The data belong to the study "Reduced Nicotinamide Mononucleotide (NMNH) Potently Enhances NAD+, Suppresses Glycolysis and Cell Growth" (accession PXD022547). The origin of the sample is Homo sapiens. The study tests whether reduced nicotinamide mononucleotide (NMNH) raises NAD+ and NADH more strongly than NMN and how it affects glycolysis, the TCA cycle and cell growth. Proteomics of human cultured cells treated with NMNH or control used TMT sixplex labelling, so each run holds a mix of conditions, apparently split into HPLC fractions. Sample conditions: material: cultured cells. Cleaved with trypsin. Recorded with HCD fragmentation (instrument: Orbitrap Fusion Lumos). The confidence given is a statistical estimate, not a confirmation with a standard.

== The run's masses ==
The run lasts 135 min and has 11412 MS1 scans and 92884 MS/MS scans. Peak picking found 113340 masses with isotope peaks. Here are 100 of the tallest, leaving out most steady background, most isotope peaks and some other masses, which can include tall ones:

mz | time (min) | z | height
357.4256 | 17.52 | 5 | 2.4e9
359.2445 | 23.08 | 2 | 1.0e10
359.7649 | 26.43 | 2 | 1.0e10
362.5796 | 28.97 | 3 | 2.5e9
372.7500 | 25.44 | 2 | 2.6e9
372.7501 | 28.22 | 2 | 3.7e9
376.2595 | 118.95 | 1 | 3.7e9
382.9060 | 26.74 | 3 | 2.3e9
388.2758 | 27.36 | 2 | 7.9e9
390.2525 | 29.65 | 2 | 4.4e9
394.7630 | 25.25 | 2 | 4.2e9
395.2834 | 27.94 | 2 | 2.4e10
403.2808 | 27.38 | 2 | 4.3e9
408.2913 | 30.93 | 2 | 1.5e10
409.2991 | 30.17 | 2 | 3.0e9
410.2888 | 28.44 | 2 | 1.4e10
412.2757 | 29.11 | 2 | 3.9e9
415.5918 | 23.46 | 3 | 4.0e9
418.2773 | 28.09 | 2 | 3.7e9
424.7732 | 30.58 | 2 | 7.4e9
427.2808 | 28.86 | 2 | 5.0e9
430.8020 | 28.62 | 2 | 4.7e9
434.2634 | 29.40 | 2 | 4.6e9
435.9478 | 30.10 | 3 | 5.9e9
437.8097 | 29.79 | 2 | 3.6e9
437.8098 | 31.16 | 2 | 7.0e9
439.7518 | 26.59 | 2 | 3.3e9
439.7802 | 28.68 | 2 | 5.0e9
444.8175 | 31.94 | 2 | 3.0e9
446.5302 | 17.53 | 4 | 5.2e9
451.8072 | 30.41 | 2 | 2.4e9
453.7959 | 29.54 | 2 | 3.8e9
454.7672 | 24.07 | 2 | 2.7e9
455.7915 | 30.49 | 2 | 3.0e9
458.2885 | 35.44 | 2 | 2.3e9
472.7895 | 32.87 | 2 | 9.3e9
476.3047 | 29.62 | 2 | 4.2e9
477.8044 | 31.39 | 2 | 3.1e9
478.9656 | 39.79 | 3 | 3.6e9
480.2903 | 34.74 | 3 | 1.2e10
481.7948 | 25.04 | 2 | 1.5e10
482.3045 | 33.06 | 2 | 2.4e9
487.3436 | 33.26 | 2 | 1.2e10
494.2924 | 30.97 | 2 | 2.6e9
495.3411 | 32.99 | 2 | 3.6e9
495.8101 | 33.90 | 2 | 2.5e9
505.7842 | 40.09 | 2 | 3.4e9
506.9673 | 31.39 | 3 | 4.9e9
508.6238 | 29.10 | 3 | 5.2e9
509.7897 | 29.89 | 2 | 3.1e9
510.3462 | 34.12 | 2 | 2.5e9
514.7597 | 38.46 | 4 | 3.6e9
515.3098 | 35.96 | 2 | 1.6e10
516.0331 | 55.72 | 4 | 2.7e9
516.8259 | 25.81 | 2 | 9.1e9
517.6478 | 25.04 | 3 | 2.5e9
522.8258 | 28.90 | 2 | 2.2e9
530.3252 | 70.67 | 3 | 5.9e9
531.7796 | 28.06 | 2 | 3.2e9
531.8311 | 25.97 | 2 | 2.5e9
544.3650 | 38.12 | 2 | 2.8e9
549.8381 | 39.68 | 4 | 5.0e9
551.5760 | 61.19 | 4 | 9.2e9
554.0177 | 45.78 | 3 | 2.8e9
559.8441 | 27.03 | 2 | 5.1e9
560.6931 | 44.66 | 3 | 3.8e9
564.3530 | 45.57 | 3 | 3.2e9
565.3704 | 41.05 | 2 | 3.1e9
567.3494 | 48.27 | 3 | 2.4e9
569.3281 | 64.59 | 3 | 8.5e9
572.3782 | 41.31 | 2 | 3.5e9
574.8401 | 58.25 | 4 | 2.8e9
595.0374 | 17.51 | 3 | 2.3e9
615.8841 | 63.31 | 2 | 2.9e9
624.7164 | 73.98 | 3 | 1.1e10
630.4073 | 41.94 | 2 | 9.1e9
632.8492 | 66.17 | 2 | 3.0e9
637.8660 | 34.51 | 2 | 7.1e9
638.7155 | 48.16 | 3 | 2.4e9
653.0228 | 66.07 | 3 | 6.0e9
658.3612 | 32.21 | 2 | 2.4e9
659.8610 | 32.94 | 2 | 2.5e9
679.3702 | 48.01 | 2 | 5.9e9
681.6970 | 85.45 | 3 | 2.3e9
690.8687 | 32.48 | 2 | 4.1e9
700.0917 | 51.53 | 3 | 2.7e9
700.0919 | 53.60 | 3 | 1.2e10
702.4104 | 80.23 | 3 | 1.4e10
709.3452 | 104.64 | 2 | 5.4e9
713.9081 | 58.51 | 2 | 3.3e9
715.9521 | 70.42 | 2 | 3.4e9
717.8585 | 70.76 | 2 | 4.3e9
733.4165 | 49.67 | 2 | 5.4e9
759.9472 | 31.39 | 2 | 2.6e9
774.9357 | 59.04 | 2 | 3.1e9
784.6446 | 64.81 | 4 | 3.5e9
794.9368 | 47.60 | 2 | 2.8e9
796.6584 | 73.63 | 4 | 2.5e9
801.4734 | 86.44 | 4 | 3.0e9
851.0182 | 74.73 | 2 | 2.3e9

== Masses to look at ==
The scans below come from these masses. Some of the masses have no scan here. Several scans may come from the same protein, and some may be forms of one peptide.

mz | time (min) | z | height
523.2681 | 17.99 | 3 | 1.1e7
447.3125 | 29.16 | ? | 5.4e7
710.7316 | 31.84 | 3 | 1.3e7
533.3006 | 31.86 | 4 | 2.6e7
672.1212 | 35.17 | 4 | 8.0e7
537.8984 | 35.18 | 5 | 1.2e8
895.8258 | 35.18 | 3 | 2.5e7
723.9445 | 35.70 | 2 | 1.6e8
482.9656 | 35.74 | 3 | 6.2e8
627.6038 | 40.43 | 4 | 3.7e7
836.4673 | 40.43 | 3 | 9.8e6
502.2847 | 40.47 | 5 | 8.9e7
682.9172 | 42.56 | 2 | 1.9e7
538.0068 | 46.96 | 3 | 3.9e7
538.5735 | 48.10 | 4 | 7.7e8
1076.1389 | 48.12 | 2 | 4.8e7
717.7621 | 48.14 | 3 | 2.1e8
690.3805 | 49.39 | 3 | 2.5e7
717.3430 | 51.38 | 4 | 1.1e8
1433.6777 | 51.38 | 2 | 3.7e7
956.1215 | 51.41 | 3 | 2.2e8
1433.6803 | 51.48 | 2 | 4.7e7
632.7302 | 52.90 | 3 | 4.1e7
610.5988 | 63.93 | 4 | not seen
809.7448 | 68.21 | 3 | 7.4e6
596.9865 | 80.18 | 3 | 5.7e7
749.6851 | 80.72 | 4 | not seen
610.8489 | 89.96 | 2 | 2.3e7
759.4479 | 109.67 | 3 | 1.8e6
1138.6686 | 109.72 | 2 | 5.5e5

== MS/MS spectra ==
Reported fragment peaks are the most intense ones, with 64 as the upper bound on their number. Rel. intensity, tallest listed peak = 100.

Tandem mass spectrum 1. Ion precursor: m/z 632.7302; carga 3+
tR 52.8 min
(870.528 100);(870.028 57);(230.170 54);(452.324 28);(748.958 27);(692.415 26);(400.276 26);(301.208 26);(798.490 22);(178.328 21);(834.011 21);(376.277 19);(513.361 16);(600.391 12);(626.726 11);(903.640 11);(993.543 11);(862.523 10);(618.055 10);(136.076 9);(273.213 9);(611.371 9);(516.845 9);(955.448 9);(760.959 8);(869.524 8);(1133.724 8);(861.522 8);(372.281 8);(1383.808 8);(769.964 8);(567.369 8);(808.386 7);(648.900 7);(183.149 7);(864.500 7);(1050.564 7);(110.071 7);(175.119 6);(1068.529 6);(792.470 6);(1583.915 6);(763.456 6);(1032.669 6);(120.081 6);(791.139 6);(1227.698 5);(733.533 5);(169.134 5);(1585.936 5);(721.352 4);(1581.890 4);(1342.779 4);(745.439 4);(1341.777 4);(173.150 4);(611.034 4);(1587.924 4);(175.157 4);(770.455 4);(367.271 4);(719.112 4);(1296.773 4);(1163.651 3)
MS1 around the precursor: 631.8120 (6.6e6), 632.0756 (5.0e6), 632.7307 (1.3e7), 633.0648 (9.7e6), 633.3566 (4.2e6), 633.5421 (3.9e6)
Ion assignments: 136.08 = Y immonium | 230.17 = cleaved tag | 273.21 = a1 | 301.21 = b1 | 367.27 = y2^2 | 372.28 = a2 | 376.28 = y1 | 400.28 = b2 | 452.32 = y4^2 | 513.36 = b3 | 516.85 = y5^2 | 567.37 = y6^2 | 600.39 = b4 | 626.73 = p-H2O^3 | 648.90 = y7^2 | 692.42 = y8^2 | 733.53 = y2 | 745.44 = b5-H2O | 748.96 = y9^2 | 760.96 = b10^2 | 763.46 = b5 | 798.49 = y10^2 | 864.50 = b6 | 903.64 = y4 | 993.54 = b7 | 1050.56 = b8 | 1133.72 = y6 | 1163.65 = b9
Matches:
1. (+229.16)-AVISYTEGLK(+229.16)K(+229.16) - 0.99

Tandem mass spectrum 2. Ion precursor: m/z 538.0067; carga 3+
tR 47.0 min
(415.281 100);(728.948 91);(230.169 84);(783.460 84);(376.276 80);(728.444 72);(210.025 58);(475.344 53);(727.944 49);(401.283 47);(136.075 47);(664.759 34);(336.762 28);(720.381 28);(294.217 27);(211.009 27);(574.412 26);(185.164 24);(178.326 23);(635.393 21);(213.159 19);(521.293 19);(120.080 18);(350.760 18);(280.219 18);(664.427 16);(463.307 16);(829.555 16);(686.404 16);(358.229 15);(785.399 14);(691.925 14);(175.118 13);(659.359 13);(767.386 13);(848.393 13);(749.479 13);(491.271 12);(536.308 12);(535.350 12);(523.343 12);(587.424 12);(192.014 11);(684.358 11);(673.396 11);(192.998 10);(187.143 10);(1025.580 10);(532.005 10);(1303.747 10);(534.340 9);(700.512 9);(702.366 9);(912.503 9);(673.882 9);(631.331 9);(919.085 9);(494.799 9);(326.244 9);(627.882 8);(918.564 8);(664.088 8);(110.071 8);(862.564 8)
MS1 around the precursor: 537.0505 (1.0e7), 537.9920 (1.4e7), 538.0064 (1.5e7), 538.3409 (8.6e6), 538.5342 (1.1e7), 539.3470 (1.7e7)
Ion assignments: 120.08 = F immonium | 136.08 = Y immonium | 230.17 = cleaved tag | 294.22 = b1^2 | 350.76 = b2^2 | 376.28 = y1 | 415.28 = b3^2 | 532.01 = p-H2O^3 | 587.42 = b1 | 686.40 = y3 | 700.51 = b2 | 783.46 = y4 | 829.56 = b3 | 912.50 = y5 | 1025.58 = y6
Matches:
1. (+229.16)-K(+229.16)IEPFYK(+229.16) - 0.95

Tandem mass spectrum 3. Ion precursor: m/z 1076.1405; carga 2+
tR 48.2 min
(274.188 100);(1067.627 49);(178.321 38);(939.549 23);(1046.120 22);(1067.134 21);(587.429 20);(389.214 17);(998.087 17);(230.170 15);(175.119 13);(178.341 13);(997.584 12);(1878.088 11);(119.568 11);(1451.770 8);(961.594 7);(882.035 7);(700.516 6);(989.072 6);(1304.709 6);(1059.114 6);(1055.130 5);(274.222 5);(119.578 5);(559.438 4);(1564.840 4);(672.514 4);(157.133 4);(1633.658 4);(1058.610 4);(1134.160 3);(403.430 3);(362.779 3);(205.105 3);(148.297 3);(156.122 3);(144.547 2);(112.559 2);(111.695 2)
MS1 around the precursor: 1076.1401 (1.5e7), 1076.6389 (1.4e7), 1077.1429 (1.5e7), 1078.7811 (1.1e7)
Ion assignments: 175.12 = y1 | 230.17 = cleaved tag | 274.19 = y2 | 389.21 = y3 | 559.44 = a1 | 587.43 = b1 | 672.51 = a2 | 700.52 = b2 | 882.04 = b9^2 | 939.55 = b10^2 | 989.07 = b11^2 | 1067.13 = p-H2O^2 | 1067.63 = p-NH3^2 | 1304.71 = y9 | 1451.77 = y10 | 1564.84 = y11 | 1878.09 = b10
Matches:
1. (+229.16)-K(+229.16)LFNLSK(+229.16)EDDVR - 0.99

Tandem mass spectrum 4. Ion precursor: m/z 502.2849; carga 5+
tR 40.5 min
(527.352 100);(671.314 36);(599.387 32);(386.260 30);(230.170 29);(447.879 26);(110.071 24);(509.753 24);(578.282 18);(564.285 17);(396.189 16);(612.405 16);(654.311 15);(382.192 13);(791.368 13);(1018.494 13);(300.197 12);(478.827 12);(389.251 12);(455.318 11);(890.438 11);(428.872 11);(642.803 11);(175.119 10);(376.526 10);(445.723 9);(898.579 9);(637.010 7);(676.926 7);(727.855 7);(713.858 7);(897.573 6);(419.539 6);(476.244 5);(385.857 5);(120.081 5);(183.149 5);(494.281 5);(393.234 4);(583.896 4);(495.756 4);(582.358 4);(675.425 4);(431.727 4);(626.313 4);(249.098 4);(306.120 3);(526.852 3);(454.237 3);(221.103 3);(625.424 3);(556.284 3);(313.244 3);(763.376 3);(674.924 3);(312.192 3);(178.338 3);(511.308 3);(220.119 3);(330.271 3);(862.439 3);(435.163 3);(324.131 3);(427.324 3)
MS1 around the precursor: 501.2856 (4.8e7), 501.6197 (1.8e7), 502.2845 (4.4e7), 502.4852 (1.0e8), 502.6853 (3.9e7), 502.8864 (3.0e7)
Ion assignments: 110.07 = H immonium | 175.12 = y1 | 230.17 = cleaved tag | 300.20 = y5^2 | 306.12 = int. HEG-H2O | 312.19 = int. PLT | 324.13 = int. HEG | 385.86 = b7^3 | 389.25 = y3 | 393.23 = b1 | 396.19 = b4^2 | 427.32 = int. PK(+229.16)-CO | 428.87 = b8^3 | 445.72 = b5^2 | 447.88 = b9^3 | 455.32 = int. PK(+229.16) | 478.83 = y6^2 | 494.28 = b2 | 509.75 = b6^2 | 527.35 = y7^2 | 578.28 = b7^2 | 582.36 = y5-NH3 | 583.90 = y8^2 | 599.39 = y5 | 612.41 = y9^2 | 625.42 = int. GLPK(+229.16) | 626.31 = a3 | 637.01 = b12^3 | 642.80 = b8^2 | 654.31 = b3 | 671.31 = b9^2 | 676.93 = y10^2 | 727.86 = b10^2 | 763.38 = a4 | 791.37 = b4 | 862.44 = a5 | 890.44 = b5 | 1018.49 = b6
Matches:
1. (+229.16)-YTC(+57.02)HVQHEGLPK(+229.16)PLTLR - 0.99

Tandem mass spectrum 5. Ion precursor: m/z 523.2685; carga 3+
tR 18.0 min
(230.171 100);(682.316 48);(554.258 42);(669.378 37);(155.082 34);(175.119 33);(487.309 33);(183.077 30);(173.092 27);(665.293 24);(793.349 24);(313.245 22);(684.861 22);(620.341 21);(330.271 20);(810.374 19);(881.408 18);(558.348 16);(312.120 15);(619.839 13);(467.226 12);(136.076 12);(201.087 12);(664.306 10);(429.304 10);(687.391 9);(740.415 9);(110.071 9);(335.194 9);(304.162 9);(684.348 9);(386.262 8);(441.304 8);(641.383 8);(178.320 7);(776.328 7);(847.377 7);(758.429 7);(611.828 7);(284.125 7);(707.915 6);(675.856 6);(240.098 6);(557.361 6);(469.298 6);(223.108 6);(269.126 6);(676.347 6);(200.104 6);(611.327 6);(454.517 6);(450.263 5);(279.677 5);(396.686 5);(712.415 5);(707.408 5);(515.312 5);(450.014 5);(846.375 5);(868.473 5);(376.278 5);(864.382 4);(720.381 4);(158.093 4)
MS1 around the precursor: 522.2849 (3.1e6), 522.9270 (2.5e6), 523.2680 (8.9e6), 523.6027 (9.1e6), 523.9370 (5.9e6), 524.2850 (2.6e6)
Ion assignments: 136.08 = Y immonium | 158.09 = y1-NH3 | 173.09 = a2 | 175.12 = y1 | 183.08 = b2-H2O | 200.10 = int. AQ | 201.09 = b2 | 230.17 = cleaved tag | 304.16 = y2 | 312.12 = b3-H2O | 335.19 = b4-H2O^2 | 396.69 = y6-H2O^2 | 429.30 = int. K(+229.16)A | 467.23 = y3 | 469.30 = int. EK(+229.16)-H2O | 487.31 = int. EK(+229.16) | 554.26 = y4 | 557.36 = int. K(+229.16)AQ | 558.35 = int. AEK(+229.16) | 611.33 = y8-NH3^2 | 611.83 = y8-NH3^2+i | 619.84 = y8^2 | 664.31 = y5-H2O | 665.29 = y5-NH3 | 669.38 = b4-H2O | 682.32 = y5 | 687.39 = b4 | 740.42 = b5-H2O | 758.43 = b5 | 793.35 = y6-NH3 | 810.37 = y6 | 864.38 = y7-NH3 | 868.47 = b6-H2O | 881.41 = y7
Matches:
1. EAEK(+229.16)AQQSYER - 0.99

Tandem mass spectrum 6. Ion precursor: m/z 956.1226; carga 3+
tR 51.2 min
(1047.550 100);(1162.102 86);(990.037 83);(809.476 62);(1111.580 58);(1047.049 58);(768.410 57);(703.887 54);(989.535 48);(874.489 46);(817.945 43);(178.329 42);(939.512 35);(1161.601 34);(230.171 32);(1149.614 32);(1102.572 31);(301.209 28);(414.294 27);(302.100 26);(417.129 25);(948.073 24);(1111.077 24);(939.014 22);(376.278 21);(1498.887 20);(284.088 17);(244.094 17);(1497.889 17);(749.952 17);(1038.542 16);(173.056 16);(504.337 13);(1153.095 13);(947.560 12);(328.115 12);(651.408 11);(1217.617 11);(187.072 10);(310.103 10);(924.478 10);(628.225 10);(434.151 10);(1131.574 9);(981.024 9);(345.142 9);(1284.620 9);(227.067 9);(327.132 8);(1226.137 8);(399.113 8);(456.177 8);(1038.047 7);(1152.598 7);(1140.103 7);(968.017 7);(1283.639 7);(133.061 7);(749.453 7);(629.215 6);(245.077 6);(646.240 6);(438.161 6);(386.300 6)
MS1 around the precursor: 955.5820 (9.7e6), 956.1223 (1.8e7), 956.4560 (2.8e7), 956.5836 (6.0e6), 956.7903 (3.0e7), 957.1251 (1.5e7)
Ion assignments: 173.06 = b2 | 187.07 = int. GE | 227.07 = int. ED-H2O | 230.17 = cleaved tag | 244.09 = int. DQ | 245.08 = int. ED | 284.09 = b3-H2O | 302.10 = b3 | 327.13 = int. DQT-H2O | 345.14 = int. DQT | 376.28 = y1 | 399.11 = b4-H2O | 417.13 = b4 | 504.34 = y2 | 628.23 = b6-H2O | 629.22 = b6-NH3 | 646.24 = b6 | 651.41 = y3 | 703.89 = y11^2 | 768.41 = y12^2 | 809.48 = y5 | 817.95 = y13^2 | 874.49 = y14^2 | 939.01 = y15^2 | 939.51 = y15^2+i | 981.02 = y16-NH3^2 | 989.54 = y16^2 | 990.04 = y16^2+i | 1038.05 = y17-H2O^2 | 1038.54 = y17-NH3^2 | 1047.05 = y17^2 | 1047.55 = y17^2+i | 1102.57 = y18-NH3^2 | 1111.08 = y18^2 | 1111.58 = y18^2+i | 1149.61 = y9 | 1152.60 = y19-H2O^2 | 1153.10 = y19-NH3^2 | 1161.60 = y19^2 | 1162.10 = y19^2+i
Matches:
1. DGEDQTQDTELVETRPAGDGTFQK(+229.16) - 0.99

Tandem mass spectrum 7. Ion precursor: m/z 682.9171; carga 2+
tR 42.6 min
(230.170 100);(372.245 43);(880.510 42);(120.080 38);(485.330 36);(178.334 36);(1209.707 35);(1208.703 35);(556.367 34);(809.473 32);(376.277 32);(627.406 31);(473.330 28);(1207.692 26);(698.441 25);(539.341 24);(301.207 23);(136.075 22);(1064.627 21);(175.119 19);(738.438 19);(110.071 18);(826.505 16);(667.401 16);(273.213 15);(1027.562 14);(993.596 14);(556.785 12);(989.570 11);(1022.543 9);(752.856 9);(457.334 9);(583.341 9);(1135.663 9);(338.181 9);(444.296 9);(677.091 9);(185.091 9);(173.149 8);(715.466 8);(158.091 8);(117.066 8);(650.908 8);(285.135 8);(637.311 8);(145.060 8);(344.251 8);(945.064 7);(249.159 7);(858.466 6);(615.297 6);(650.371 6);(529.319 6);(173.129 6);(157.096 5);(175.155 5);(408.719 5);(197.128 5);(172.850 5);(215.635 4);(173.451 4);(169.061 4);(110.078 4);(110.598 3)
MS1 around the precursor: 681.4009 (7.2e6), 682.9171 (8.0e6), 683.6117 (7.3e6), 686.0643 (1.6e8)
Ion assignments: 136.08 = Y immonium | 230.17 = cleaved tag | 273.21 = a1 | 301.21 = b1 | 344.25 = a2 | 372.25 = b2 | 376.28 = y1 | 457.33 = a3 | 485.33 = b3 | 539.34 = y2 | 556.37 = b4 | 627.41 = b5 | 650.37 = y3-NH3 | 667.40 = y3 | 698.44 = b6 | 738.44 = y4 | 809.47 = y5 | 826.51 = b7 | 880.51 = y6 | 989.57 = b8 | 993.60 = y7 | 1064.63 = y8
Matches:
1. (+229.16)-AALAAAQYK(+229.16) - 0.99

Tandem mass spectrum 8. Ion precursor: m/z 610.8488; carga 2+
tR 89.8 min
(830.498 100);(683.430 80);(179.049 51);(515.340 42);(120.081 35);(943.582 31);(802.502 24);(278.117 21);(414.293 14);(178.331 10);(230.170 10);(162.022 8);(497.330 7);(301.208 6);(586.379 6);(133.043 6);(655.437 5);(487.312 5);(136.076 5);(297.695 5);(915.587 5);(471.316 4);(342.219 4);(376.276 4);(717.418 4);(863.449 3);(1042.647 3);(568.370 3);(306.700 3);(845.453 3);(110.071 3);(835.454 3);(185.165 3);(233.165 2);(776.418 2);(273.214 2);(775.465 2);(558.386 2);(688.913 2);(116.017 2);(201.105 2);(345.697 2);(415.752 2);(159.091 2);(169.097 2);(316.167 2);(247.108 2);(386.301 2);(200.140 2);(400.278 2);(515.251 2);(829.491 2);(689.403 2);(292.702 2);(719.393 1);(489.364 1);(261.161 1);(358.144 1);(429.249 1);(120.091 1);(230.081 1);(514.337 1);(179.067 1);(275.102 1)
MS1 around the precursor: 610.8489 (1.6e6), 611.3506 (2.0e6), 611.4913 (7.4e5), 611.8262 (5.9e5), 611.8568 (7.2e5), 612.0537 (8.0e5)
Ion assignments: 120.08 = F immonium | 133.04 = C(cam) immonium | 169.10 = int. PA | 179.05 = y1 | 230.17 = cleaved tag | 233.17 = int. FL-CO | 261.16 = int. FL | 273.21 = a1 | 278.12 = y2 | 301.21 = b1 | 316.17 = int. PAF | 386.30 = a2 | 414.29 = b2 | 429.25 = int. PAFL | 497.33 = b3-H2O | 515.34 = b3 | 655.44 = a5 | 683.43 = b5 | 802.50 = a6 | 830.50 = b6 | 915.59 = a7 | 943.58 = b7 | 1042.65 = b8
Matches:
1. (+229.16)-ALTPAFLVC(+57.02) - 0.99

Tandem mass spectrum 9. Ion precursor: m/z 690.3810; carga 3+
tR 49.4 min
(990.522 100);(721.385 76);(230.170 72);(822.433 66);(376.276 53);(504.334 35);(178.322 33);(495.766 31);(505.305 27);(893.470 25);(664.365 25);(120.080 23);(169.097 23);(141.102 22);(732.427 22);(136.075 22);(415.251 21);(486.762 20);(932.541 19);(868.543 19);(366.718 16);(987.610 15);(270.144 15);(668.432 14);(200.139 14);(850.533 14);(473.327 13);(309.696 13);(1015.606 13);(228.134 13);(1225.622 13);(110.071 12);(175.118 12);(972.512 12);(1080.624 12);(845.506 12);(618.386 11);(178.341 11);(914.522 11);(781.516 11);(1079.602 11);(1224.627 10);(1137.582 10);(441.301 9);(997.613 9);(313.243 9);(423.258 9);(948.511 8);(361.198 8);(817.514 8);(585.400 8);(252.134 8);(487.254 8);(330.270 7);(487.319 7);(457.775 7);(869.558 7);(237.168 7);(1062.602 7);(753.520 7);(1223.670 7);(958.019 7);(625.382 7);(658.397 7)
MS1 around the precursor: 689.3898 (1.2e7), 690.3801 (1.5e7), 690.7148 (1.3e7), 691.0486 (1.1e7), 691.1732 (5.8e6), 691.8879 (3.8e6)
Ion assignments: 120.08 = F immonium | 141.10 = int. PA-CO | 169.10 = int. PA | 200.14 = int. LN-CO | 228.13 = int. LN | 230.17 = cleaved tag | 252.13 = int. PAT-H2O | 270.14 = int. PAT | 309.70 = b3^2 | 361.20 = y4^2 | 366.72 = b4^2 | 376.28 = y1 | 423.26 = b5^2 | 441.30 = b2-CH4SO | 457.78 = b6-H2O^2 | 486.76 = y7-H2O^2 | 487.25 = y7-NH3^2 | 495.77 = y7^2 | 504.33 = y2 | 505.31 = b2 | 618.39 = b3 | 664.37 = y3 | 668.43 = b4-CH4SO | 721.39 = y4 | 732.43 = b4 | 781.52 = b5-CH4SO | 817.51 = a5 | 822.43 = y5 | 845.51 = b5 | 868.54 = b6-CH4SO | 893.47 = y6 | 932.54 = b6 | 972.51 = y7-H2O | 990.52 = y7 | 1079.60 = b7 | 1137.58 = y8 | 1224.63 = y9 | 1225.62 = y9+i
Matches:
1. M(+15.99)K(+229.16)LNISFPATGC(+57.02)QK(+229.16) - 0.99

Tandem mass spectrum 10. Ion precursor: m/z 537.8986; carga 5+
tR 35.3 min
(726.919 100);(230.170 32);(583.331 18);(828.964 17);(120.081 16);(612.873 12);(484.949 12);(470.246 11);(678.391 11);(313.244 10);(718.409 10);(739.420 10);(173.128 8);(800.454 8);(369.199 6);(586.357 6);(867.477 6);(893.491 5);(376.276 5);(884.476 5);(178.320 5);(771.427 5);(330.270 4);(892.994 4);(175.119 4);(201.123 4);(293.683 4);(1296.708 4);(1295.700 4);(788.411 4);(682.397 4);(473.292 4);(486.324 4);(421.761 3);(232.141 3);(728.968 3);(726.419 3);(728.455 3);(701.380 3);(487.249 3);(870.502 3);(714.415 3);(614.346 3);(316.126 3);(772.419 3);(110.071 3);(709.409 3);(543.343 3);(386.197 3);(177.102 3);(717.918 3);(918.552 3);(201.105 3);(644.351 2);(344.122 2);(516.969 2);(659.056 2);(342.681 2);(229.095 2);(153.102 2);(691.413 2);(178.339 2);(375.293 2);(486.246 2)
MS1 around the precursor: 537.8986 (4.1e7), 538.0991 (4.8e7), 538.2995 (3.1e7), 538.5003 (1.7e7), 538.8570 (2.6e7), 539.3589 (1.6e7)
Ion assignments: 110.07 = H immonium | 120.08 = F immonium | 173.13 = a2 | 175.12 = y1 | 201.12 = b2 | 229.10 = int. GGN | 230.17 = cleaved tag | 232.14 = y2 | 316.13 = int. SGGN | 344.12 = int. GGND | 369.20 = y3 | 470.25 = y4 | 473.29 = int. DK(+229.16) | 484.95 = y11^3 | 486.32 = int. K(+229.16)Q | 543.34 = int. K(+229.16)QG | 583.33 = y5 | 586.36 = int. PMK(+229.16) | 612.87 = y9^2 | 678.39 = y10^2 | 682.40 = y6 | 714.42 = int. PMK(+229.16)Q | 717.92 = y11-H2O^2 | 718.41 = y11-NH3^2 | 726.92 = y11^2 | 739.42 = y7 | 800.45 = y12^2 | 828.96 = y13^2 | 867.48 = y8 | 870.50 = int. PMK(+229.16)QGV | 884.48 = b7-NH3 | 892.99 = y14^2 | 893.49 = y14^2+i
Matches:
1. ISGGNDK(+229.16)QGFPMK(+229.16)QGVLTHGR - 0.99

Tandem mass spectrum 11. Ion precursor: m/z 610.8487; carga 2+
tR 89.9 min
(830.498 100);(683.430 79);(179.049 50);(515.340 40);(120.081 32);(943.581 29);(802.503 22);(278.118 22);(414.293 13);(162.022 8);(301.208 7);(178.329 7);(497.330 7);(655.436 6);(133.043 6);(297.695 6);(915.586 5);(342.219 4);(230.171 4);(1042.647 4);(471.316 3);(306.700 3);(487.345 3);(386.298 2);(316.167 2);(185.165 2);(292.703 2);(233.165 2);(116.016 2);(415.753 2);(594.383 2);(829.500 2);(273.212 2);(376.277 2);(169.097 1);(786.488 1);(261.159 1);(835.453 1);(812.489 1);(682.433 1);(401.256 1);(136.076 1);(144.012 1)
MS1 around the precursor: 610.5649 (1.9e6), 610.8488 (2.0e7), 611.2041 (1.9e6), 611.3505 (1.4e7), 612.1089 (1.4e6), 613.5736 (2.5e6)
The same precursor as scan 8 and at about the same time. The peaks in common include that scan's b2, b3, b5, b6, b7, b8, y1 and y2.
Ion assignments: 120.08 = F immonium | 133.04 = C(cam) immonium | 169.10 = int. PA | 179.05 = y1 | 230.17 = cleaved tag | 233.17 = int. FL-CO | 261.16 = int. FL | 273.21 = a1 | 278.12 = y2 | 301.21 = b1 | 316.17 = int. PAF | 386.30 = a2 | 414.29 = b2 | 487.35 = a3 | 497.33 = b3-H2O | 515.34 = b3 | 594.38 = b4-H2O | 655.44 = a5 | 683.43 = b5 | 802.50 = a6 | 812.49 = b6-H2O | 830.50 = b6 | 915.59 = a7 | 943.58 = b7 | 1042.65 = b8
Matches:
1. (+229.16)-ALTPAFLVC(+57.02) - 0.99

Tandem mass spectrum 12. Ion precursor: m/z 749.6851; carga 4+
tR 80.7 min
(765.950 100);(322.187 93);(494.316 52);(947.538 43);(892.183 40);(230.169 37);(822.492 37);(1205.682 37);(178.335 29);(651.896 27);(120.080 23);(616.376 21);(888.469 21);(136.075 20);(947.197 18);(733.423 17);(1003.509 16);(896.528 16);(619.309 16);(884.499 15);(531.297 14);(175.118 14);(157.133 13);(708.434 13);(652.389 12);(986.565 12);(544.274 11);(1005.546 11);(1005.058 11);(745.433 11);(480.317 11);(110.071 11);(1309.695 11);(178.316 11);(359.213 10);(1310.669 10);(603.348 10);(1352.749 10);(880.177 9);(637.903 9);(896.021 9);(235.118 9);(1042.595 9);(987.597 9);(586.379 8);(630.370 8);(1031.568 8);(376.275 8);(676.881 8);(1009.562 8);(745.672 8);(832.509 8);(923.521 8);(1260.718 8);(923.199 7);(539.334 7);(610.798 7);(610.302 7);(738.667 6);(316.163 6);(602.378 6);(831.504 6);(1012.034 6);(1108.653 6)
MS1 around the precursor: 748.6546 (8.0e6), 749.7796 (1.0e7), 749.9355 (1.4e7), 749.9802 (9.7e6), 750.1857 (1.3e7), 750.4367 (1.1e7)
Ion assignments: 120.08 = F immonium | 175.12 = y1 | 230.17 = cleaved tag | 316.16 = int. PFA | 322.19 = y2 | 359.21 = b1 | 494.32 = b5^2 | 531.30 = b3 | 544.27 = int. PFAID | 603.35 = y8^2 | 616.38 = b7^2 | 630.37 = b4 | 651.90 = b8^2 | 676.88 = y9^2 | 708.43 = b9^2 | 733.42 = y10^2 | 745.43 = p-NH3^4 | 765.95 = b10^2 | 822.49 = b11^2 | 884.50 = int. PVTNK(+229.16)D | 892.18 = b18^3 | 896.02 = b12^2 | 896.53 = b12^2+i | 1005.06 = y15^2 | 1009.56 = y6 | 1205.68 = y8 | 1352.75 = y9
Matches:
1. (+229.16)-EATVK(+229.16)PFAIDIFPVTNK(+229.16)DFR - 0.99

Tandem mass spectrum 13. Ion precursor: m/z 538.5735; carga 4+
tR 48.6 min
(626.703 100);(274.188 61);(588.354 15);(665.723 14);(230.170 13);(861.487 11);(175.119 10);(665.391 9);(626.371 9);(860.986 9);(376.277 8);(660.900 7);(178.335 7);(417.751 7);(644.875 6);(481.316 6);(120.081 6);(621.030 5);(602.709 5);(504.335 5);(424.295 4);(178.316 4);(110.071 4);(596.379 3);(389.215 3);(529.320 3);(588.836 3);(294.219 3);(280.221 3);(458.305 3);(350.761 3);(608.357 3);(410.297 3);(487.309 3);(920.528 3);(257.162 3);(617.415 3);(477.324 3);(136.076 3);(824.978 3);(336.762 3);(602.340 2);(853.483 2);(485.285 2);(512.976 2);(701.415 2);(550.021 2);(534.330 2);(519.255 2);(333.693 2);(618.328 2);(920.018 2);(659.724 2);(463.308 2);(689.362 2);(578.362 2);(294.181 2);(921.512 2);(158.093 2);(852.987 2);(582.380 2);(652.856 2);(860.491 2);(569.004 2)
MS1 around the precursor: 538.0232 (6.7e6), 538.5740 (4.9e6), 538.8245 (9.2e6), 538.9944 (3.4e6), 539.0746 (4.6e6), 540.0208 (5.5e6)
The same neutral mass as scan 3, in a different charge state and at about the same time. The peaks in common include scan 3's y1, y2 and y3.
Ion assignments: 120.08 = F immonium | 158.09 = y1-NH3 | 175.12 = y1 | 230.17 = cleaved tag | 257.16 = y2-NH3 | 274.19 = y2 | 294.22 = b1^2 | 350.76 = b2^2 | 389.22 = y3 | 424.30 = b3^2 | 481.32 = b4^2 | 487.31 = int. K(+229.16)E | 550.02 = b8^3 | 602.34 = int. K(+229.16)ED | 626.70 = b10^3 | 652.86 = y9^2 | 659.72 = b11^3
Matches:
1. (+229.16)-K(+229.16)LFNLSK(+229.16)EDDVR - 0.99

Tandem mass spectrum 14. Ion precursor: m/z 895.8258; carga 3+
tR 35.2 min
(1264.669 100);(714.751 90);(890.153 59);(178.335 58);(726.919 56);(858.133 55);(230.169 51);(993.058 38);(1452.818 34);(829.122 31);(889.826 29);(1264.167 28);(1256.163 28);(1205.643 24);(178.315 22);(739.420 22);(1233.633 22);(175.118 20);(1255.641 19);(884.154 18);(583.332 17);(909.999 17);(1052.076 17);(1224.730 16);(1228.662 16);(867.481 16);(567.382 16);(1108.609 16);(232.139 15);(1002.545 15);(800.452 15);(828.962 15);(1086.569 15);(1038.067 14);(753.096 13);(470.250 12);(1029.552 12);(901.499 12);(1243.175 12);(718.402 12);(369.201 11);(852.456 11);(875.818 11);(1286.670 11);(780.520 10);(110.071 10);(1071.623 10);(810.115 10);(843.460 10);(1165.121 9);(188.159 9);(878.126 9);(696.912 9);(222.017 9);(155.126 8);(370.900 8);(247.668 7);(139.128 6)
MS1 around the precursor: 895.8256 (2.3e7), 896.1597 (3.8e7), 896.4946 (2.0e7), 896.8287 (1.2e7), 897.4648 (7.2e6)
The same neutral mass as scan 10, at another charge and at about the same time. Shared peaks include scan 10's y3, y4, y5, y7, y8, y11^2, y12^2 and y13^2.
Ion assignments: 110.07 = H immonium | 175.12 = y1 | 230.17 = cleaved tag | 232.14 = y2 | 369.20 = y3 | 470.25 = y4 | 583.33 = y5 | 718.40 = y11-NH3^2 | 726.92 = y11^2 | 739.42 = y7 | 800.45 = y12^2 | 810.12 = y18^3 | 828.96 = y13^2 | 829.12 = y19^3 | 858.13 = y20^3 | 867.48 = y8 | 889.83 = p-H2O^3 | 890.15 = p-NH3^3 | 901.50 = b7 | 910.00 = b13^2 | 1002.55 = b15^2 | 1029.55 = b8 | 1052.08 = b16^2 | 1071.62 = y15^2 | 1086.57 = b9 | 1108.61 = b17^2 | 1205.64 = y18-H2O^2 | 1224.73 = y9 | 1233.63 = b10 | 1243.18 = y19^2 | 1256.16 = b20^2 | 1286.67 = y20^2 | 1452.82 = y11
Matches:
1. ISGGNDK(+229.16)QGFPMK(+229.16)QGVLTHGR - 0.99

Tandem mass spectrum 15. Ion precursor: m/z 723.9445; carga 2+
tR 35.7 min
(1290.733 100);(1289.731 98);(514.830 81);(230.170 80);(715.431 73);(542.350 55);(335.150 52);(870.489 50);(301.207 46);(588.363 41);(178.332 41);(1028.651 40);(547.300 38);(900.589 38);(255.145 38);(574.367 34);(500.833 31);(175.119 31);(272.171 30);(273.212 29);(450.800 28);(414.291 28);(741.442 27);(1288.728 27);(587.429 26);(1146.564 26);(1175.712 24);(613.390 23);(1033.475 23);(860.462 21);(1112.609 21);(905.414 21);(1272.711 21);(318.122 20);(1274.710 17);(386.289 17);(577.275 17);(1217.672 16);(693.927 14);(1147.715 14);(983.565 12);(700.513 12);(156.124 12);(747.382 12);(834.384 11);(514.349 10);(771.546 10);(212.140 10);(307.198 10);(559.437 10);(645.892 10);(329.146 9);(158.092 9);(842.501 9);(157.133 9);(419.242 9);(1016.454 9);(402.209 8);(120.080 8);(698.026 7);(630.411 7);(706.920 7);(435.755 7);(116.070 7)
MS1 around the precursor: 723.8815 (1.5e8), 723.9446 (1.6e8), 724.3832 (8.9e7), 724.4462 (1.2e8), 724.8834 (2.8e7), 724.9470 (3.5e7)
Ion assignments: 120.08 = F immonium | 158.09 = y1-NH3 | 175.12 = y1 | 230.17 = cleaved tag | 255.15 = y2-NH3 | 272.17 = y2 | 329.15 = int. AEQ | 402.21 = y3-NH3 | 419.24 = y3 | 450.80 = b4^2 | 514.83 = b5^2 | 547.30 = y4 | 559.44 = a1 | 587.43 = b1 | 588.36 = b6^2 | 700.51 = b2 | 715.43 = p-NH3^2 | 747.38 = y6 | 771.55 = b3 | 860.46 = y7 | 900.59 = b4 | 1028.65 = b5 | 1175.71 = b6
Matches:
1. (+229.16)-K(+229.16)LAEQFPR - 0.99
Likely co-fragmented peptide: (+229.16)-ALQAQEIEC(+57.02)R (2+), giving 335.15 = y2 | 414.29 = b2 | 542.35 = b3 | 577.28 = y4 | 613.39 = b4 | 741.44 = b5 | 834.38 = y6 | 870.49 = b6 | 905.41 = y7 | 1033.48 = y8 | 1112.61 = b8 | 1146.56 = y9

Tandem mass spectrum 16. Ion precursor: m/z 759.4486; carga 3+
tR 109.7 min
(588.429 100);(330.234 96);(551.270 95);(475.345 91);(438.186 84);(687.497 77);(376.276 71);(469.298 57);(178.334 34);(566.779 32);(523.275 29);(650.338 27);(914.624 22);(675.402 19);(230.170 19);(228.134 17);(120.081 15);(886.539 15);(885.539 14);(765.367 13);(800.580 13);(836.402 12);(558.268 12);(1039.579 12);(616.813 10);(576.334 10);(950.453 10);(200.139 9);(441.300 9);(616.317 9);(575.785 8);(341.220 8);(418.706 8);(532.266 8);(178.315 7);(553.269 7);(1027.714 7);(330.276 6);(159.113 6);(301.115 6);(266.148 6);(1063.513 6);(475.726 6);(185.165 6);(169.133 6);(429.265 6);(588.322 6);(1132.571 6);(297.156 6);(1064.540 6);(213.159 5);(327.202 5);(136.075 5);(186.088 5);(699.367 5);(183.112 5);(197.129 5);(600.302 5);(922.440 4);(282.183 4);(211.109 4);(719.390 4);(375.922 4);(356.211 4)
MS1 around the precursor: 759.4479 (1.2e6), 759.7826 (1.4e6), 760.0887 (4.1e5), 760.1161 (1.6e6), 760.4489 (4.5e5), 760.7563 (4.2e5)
Ion assignments: 185.17 = int. IV-CO | 186.09 = int. AN | 200.14 = int. NL-CO | 213.16 = int. IV | 228.13 = int. NL | 230.17 = cleaved tag | 301.12 = int. DAN | 327.20 = int. VLN | 341.22 = int. LNL | 376.28 = y1 | 438.19 = b2 | 475.35 = y2 | 523.28 = a3 | 551.27 = b3 | 588.43 = y3 | 650.34 = b4 | 687.50 = y4 | 765.37 = b5 | 800.58 = y5 | 836.40 = b6 | 914.62 = y6 | 950.45 = b7 | 1027.71 = y7
Matches:
1. (+229.16)-GC(+47.98)IVDANLSVLNLVIVK(+229.16) - 0.90

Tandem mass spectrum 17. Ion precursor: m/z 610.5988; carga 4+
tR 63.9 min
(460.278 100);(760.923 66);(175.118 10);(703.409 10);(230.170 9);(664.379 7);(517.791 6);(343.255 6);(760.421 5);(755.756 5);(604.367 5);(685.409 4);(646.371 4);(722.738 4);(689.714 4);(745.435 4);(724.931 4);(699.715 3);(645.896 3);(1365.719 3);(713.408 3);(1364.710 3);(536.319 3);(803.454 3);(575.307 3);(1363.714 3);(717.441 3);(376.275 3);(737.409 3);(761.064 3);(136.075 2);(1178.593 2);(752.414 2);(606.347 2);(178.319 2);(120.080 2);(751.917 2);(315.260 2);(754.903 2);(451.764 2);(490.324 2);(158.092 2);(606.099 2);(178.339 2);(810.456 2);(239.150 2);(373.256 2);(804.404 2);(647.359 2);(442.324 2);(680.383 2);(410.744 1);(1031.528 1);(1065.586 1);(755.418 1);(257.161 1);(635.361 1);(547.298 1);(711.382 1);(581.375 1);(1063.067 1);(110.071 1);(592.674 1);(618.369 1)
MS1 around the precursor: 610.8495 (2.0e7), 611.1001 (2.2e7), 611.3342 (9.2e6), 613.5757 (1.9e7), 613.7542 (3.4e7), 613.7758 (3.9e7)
Ion assignments: 120.08 = F immonium | 136.08 = Y immonium | 158.09 = y1-NH3 | 175.12 = y1 | 230.17 = cleaved tag | 257.16 = y2-NH3 | 315.26 = a1 | 343.26 = b1 | 373.26 = y3 | 410.74 = y6^2 | 451.76 = y7-NH3^2 | 460.28 = y7^2 | 490.32 = b2 | 517.79 = y8^2 | 536.32 = y4 | 547.30 = int. VRQY | 575.31 = y9^2 | 581.38 = b6^2 | 592.67 = b11^3 | 604.37 = b3 | 606.10 = p-H2O^4 | 606.35 = p-NH3^4 | 635.36 = b12^3 | 645.90 = b7^2 | 664.38 = y5 | 689.71 = b13^3 | 699.72 = y15^3 | 703.41 = b8^2 | 722.74 = b14^3 | 751.92 = b9-H2O^2 | 752.41 = b9-NH3^2 | 755.76 = b15^3 | 760.92 = b9^2 | 803.45 = y6-NH3 | 810.46 = b10^2
Matches:
1. (+229.16)-LFNLSK(+229.16)EDDVRQYVVR - 0.99

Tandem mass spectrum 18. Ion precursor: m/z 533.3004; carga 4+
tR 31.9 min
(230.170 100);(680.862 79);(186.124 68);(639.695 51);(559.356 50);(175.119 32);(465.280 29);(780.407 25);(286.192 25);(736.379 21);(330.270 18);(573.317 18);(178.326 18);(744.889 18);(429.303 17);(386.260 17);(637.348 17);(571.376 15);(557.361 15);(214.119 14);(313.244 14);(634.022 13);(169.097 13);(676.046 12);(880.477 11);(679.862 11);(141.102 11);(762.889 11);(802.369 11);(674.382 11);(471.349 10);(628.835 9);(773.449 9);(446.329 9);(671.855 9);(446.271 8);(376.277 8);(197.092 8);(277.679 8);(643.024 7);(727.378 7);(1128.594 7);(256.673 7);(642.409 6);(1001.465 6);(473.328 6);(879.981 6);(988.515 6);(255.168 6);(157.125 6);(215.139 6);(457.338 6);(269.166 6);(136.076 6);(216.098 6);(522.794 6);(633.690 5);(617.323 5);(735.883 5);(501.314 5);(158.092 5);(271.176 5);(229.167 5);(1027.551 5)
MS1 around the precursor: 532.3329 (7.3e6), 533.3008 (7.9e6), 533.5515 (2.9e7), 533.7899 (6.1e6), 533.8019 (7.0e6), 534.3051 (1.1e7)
Ion assignments: 158.09 = y1-NH3 | 175.12 = y1 | 186.12 = a2 | 197.09 = b2-NH3 | 214.12 = b2 | 215.14 = int. TL | 216.10 = int. QS | 230.17 = cleaved tag | 271.18 = y2-NH3 | 277.68 = b3-NH3^2 | 286.19 = b3^2 | 429.30 = int. K(+229.16)A | 446.27 = y4 | 465.28 = y8^2 | 522.79 = y9^2 | 557.36 = int. K(+229.16)AQ | 559.36 = y5 | 571.38 = b3 | 573.32 = y10^2 | 628.84 = y11-NH3^2 | 637.35 = y11^2 | 639.70 = y15^3 | 642.41 = b4 | 671.86 = y12-H2O^2 | 674.38 = y6 | 680.86 = y12^2 | 735.88 = y13-H2O^2 | 736.38 = y13-NH3^2 | 744.89 = y13^2 | 773.45 = y7 | 780.41 = y14^2 | 1027.55 = y9-NH3 | 1128.59 = y10-NH3
Matches:
1. NVK(+229.16)AQSQTDRVDLGTLR - 0.99

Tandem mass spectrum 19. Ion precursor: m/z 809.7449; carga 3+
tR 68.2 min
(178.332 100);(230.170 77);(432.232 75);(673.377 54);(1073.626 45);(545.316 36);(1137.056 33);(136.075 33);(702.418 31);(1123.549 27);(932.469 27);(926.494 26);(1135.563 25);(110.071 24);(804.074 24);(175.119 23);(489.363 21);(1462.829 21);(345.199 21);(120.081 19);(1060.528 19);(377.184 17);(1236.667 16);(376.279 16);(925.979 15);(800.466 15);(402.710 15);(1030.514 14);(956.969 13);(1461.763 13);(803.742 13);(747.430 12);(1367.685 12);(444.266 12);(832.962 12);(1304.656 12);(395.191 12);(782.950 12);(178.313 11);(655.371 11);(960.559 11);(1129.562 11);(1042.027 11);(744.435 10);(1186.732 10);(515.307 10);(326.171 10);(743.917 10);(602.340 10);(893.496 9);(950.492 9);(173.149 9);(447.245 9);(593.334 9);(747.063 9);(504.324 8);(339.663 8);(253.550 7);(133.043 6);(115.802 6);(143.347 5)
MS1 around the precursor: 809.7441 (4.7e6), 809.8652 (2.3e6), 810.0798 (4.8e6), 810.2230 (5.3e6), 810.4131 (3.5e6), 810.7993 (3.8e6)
Ion assignments: 133.04 = C(cam) immonium | 175.12 = y1 | 230.17 = cleaved tag | 345.20 = b1 | 444.27 = b2 | 447.25 = y5^2 | 515.31 = b3 | 602.34 = b4 | 655.37 = b5-H2O | 673.38 = b5 | 803.74 = p-H2O^3 | 804.07 = p-NH3^3 | 893.50 = y5 | 932.47 = b7 | 956.97 = y14^2 | 1042.03 = y16^2 | 1060.53 = b8 | 1236.67 = y8 | 1304.66 = b10 | 1367.69 = y9
Matches:
1. (+229.16)-DVASAMQQMLTESC(+57.02)K(+229.16)NR - 0.99

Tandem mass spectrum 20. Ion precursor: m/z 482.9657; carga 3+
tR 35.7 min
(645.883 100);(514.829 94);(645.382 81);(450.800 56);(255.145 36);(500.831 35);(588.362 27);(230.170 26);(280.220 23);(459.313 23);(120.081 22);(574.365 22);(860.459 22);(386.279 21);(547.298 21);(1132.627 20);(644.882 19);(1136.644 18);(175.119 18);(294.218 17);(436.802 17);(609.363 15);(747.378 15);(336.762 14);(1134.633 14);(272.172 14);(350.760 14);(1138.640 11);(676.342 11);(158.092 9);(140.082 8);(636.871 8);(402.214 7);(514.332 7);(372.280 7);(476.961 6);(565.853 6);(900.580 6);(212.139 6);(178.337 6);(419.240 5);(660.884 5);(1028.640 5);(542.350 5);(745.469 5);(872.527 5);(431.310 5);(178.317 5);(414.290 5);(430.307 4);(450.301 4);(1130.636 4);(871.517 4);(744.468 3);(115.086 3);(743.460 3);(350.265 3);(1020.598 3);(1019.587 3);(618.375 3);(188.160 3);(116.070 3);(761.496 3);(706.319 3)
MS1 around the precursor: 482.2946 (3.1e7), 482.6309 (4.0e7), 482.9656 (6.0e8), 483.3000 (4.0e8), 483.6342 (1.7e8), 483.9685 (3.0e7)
Same neutral mass as scan 15, at another charge and at about the same time. The peaks in common include scan 15's b5^2, b6^2, y1, y2, y3, y4, y6 and y7.
Ion assignments: 120.08 = F immonium | 158.09 = y1-NH3 | 175.12 = y1 | 230.17 = cleaved tag | 255.15 = y2-NH3 | 272.17 = y2 | 294.22 = b1^2 | 350.76 = b2^2 | 386.28 = b3^2 | 402.21 = y3-NH3 | 419.24 = y3 | 450.80 = b4^2 | 476.96 = p-H2O^3 | 514.83 = b5^2 | 547.30 = y4 | 588.36 = b6^2 | 676.34 = y5 | 747.38 = y6 | 860.46 = y7
Matches:
1. (+229.16)-K(+229.16)LAEQFPR - 0.99

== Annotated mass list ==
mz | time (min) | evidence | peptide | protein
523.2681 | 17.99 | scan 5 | EAEK(+229.16)AQQSYER | FNBP1L
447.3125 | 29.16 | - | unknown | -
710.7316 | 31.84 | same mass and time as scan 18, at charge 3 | NVK(+229.16)AQSQTDRVDLGTLR | HLA-A
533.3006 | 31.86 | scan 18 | NVK(+229.16)AQSQTDRVDLGTLR | HLA-A
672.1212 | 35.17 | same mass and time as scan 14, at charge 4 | ISGGNDK(+229.16)QGFPMK(+229.16)QGVLTHGR | RPS6
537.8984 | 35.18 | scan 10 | ISGGNDK(+229.16)QGFPMK(+229.16)QGVLTHGR | RPS6
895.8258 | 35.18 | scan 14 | ISGGNDK(+229.16)QGFPMK(+229.16)QGVLTHGR | RPS6
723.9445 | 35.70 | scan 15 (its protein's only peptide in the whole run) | (+229.16)-K(+229.16)LAEQFPR | BTF3L4 (rests on one peptide)
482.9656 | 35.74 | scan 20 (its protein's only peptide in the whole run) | (+229.16)-K(+229.16)LAEQFPR | BTF3L4 (rests on one peptide)
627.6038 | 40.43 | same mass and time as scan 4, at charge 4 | (+229.16)-YTC(+57.02)HVQHEGLPK(+229.16)PLTLR | HLA-A (or a close relative)
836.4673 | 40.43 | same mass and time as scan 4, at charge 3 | (+229.16)-YTC(+57.02)HVQHEGLPK(+229.16)PLTLR | HLA-A (or a close relative)
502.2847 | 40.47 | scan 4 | (+229.16)-YTC(+57.02)HVQHEGLPK(+229.16)PLTLR | HLA-A (or a close relative)
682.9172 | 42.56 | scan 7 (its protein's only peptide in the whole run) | (+229.16)-AALAAAQYK(+229.16) | JMJD1C (rests on one peptide)
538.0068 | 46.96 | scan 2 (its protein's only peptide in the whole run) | (+229.16)-K(+229.16)IEPFYK(+229.16) | TBL3 (rests on one peptide)
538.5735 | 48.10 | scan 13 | (+229.16)-K(+229.16)LFNLSK(+229.16)EDDVR | RPS6
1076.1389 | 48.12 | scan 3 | (+229.16)-K(+229.16)LFNLSK(+229.16)EDDVR | RPS6
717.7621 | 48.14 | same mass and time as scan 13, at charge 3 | (+229.16)-K(+229.16)LFNLSK(+229.16)EDDVR | RPS6
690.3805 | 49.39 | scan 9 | M(+15.99)K(+229.16)LNISFPATGC(+57.02)QK(+229.16) | RPS6
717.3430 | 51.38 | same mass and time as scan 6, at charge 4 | DGEDQTQDTELVETRPAGDGTFQK(+229.16) | HLA-A (or a close relative)
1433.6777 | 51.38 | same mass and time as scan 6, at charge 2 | DGEDQTQDTELVETRPAGDGTFQK(+229.16) | HLA-A (or a close relative)
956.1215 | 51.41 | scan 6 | DGEDQTQDTELVETRPAGDGTFQK(+229.16) | HLA-A (or a close relative)
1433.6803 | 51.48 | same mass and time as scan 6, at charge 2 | DGEDQTQDTELVETRPAGDGTFQK(+229.16) | HLA-A (or a close relative)
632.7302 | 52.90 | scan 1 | (+229.16)-AVISYTEGLK(+229.16)K(+229.16) | TTC4
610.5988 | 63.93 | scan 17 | (+229.16)-LFNLSK(+229.16)EDDVRQYVVR | RPS6
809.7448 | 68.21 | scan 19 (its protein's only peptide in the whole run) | (+229.16)-DVASAMQQMLTESC(+57.02)K(+229.16)NR | LRSAM1 (rests on one peptide)
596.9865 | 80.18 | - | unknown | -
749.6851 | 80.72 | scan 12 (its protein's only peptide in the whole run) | (+229.16)-EATVK(+229.16)PFAIDIFPVTNK(+229.16)DFR | SUMF2 (rests on one peptide)
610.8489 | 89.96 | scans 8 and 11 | (+229.16)-ALTPAFLVC(+57.02) | TTC4
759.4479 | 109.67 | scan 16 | (+229.16)-GC(+47.98)IVDANLSVLNLVIVK(+229.16) | RPS6
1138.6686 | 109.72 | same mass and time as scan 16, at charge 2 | (+229.16)-GC(+47.98)IVDANLSVLNLVIVK(+229.16) | RPS6

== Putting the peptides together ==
- Scans 1, 8 and 11: 2 peptides of Tetratricopeptide repeat protein 4 (TTC4, O95801). These scans cover residues 98-108 and 359-367 of its 387 residues.
- Scans 3, 9, 10, 13, 14, 16 and 17: 5 peptides of Small ribosomal subunit protein eS6 (RPS6, P62753). These scans cover residues 1-14, 52-72, 99-115 and 143-159 of its 249 residues.
- Scans 4, 6 and 18: 3 peptides of HLA class I histocompatibility antigen, A alpha chain (HLA-A, P04439). These scans cover residues 90-106, 244-267 and 281-297 of its 365 residues. 2 of the peptides could also come from a close relative.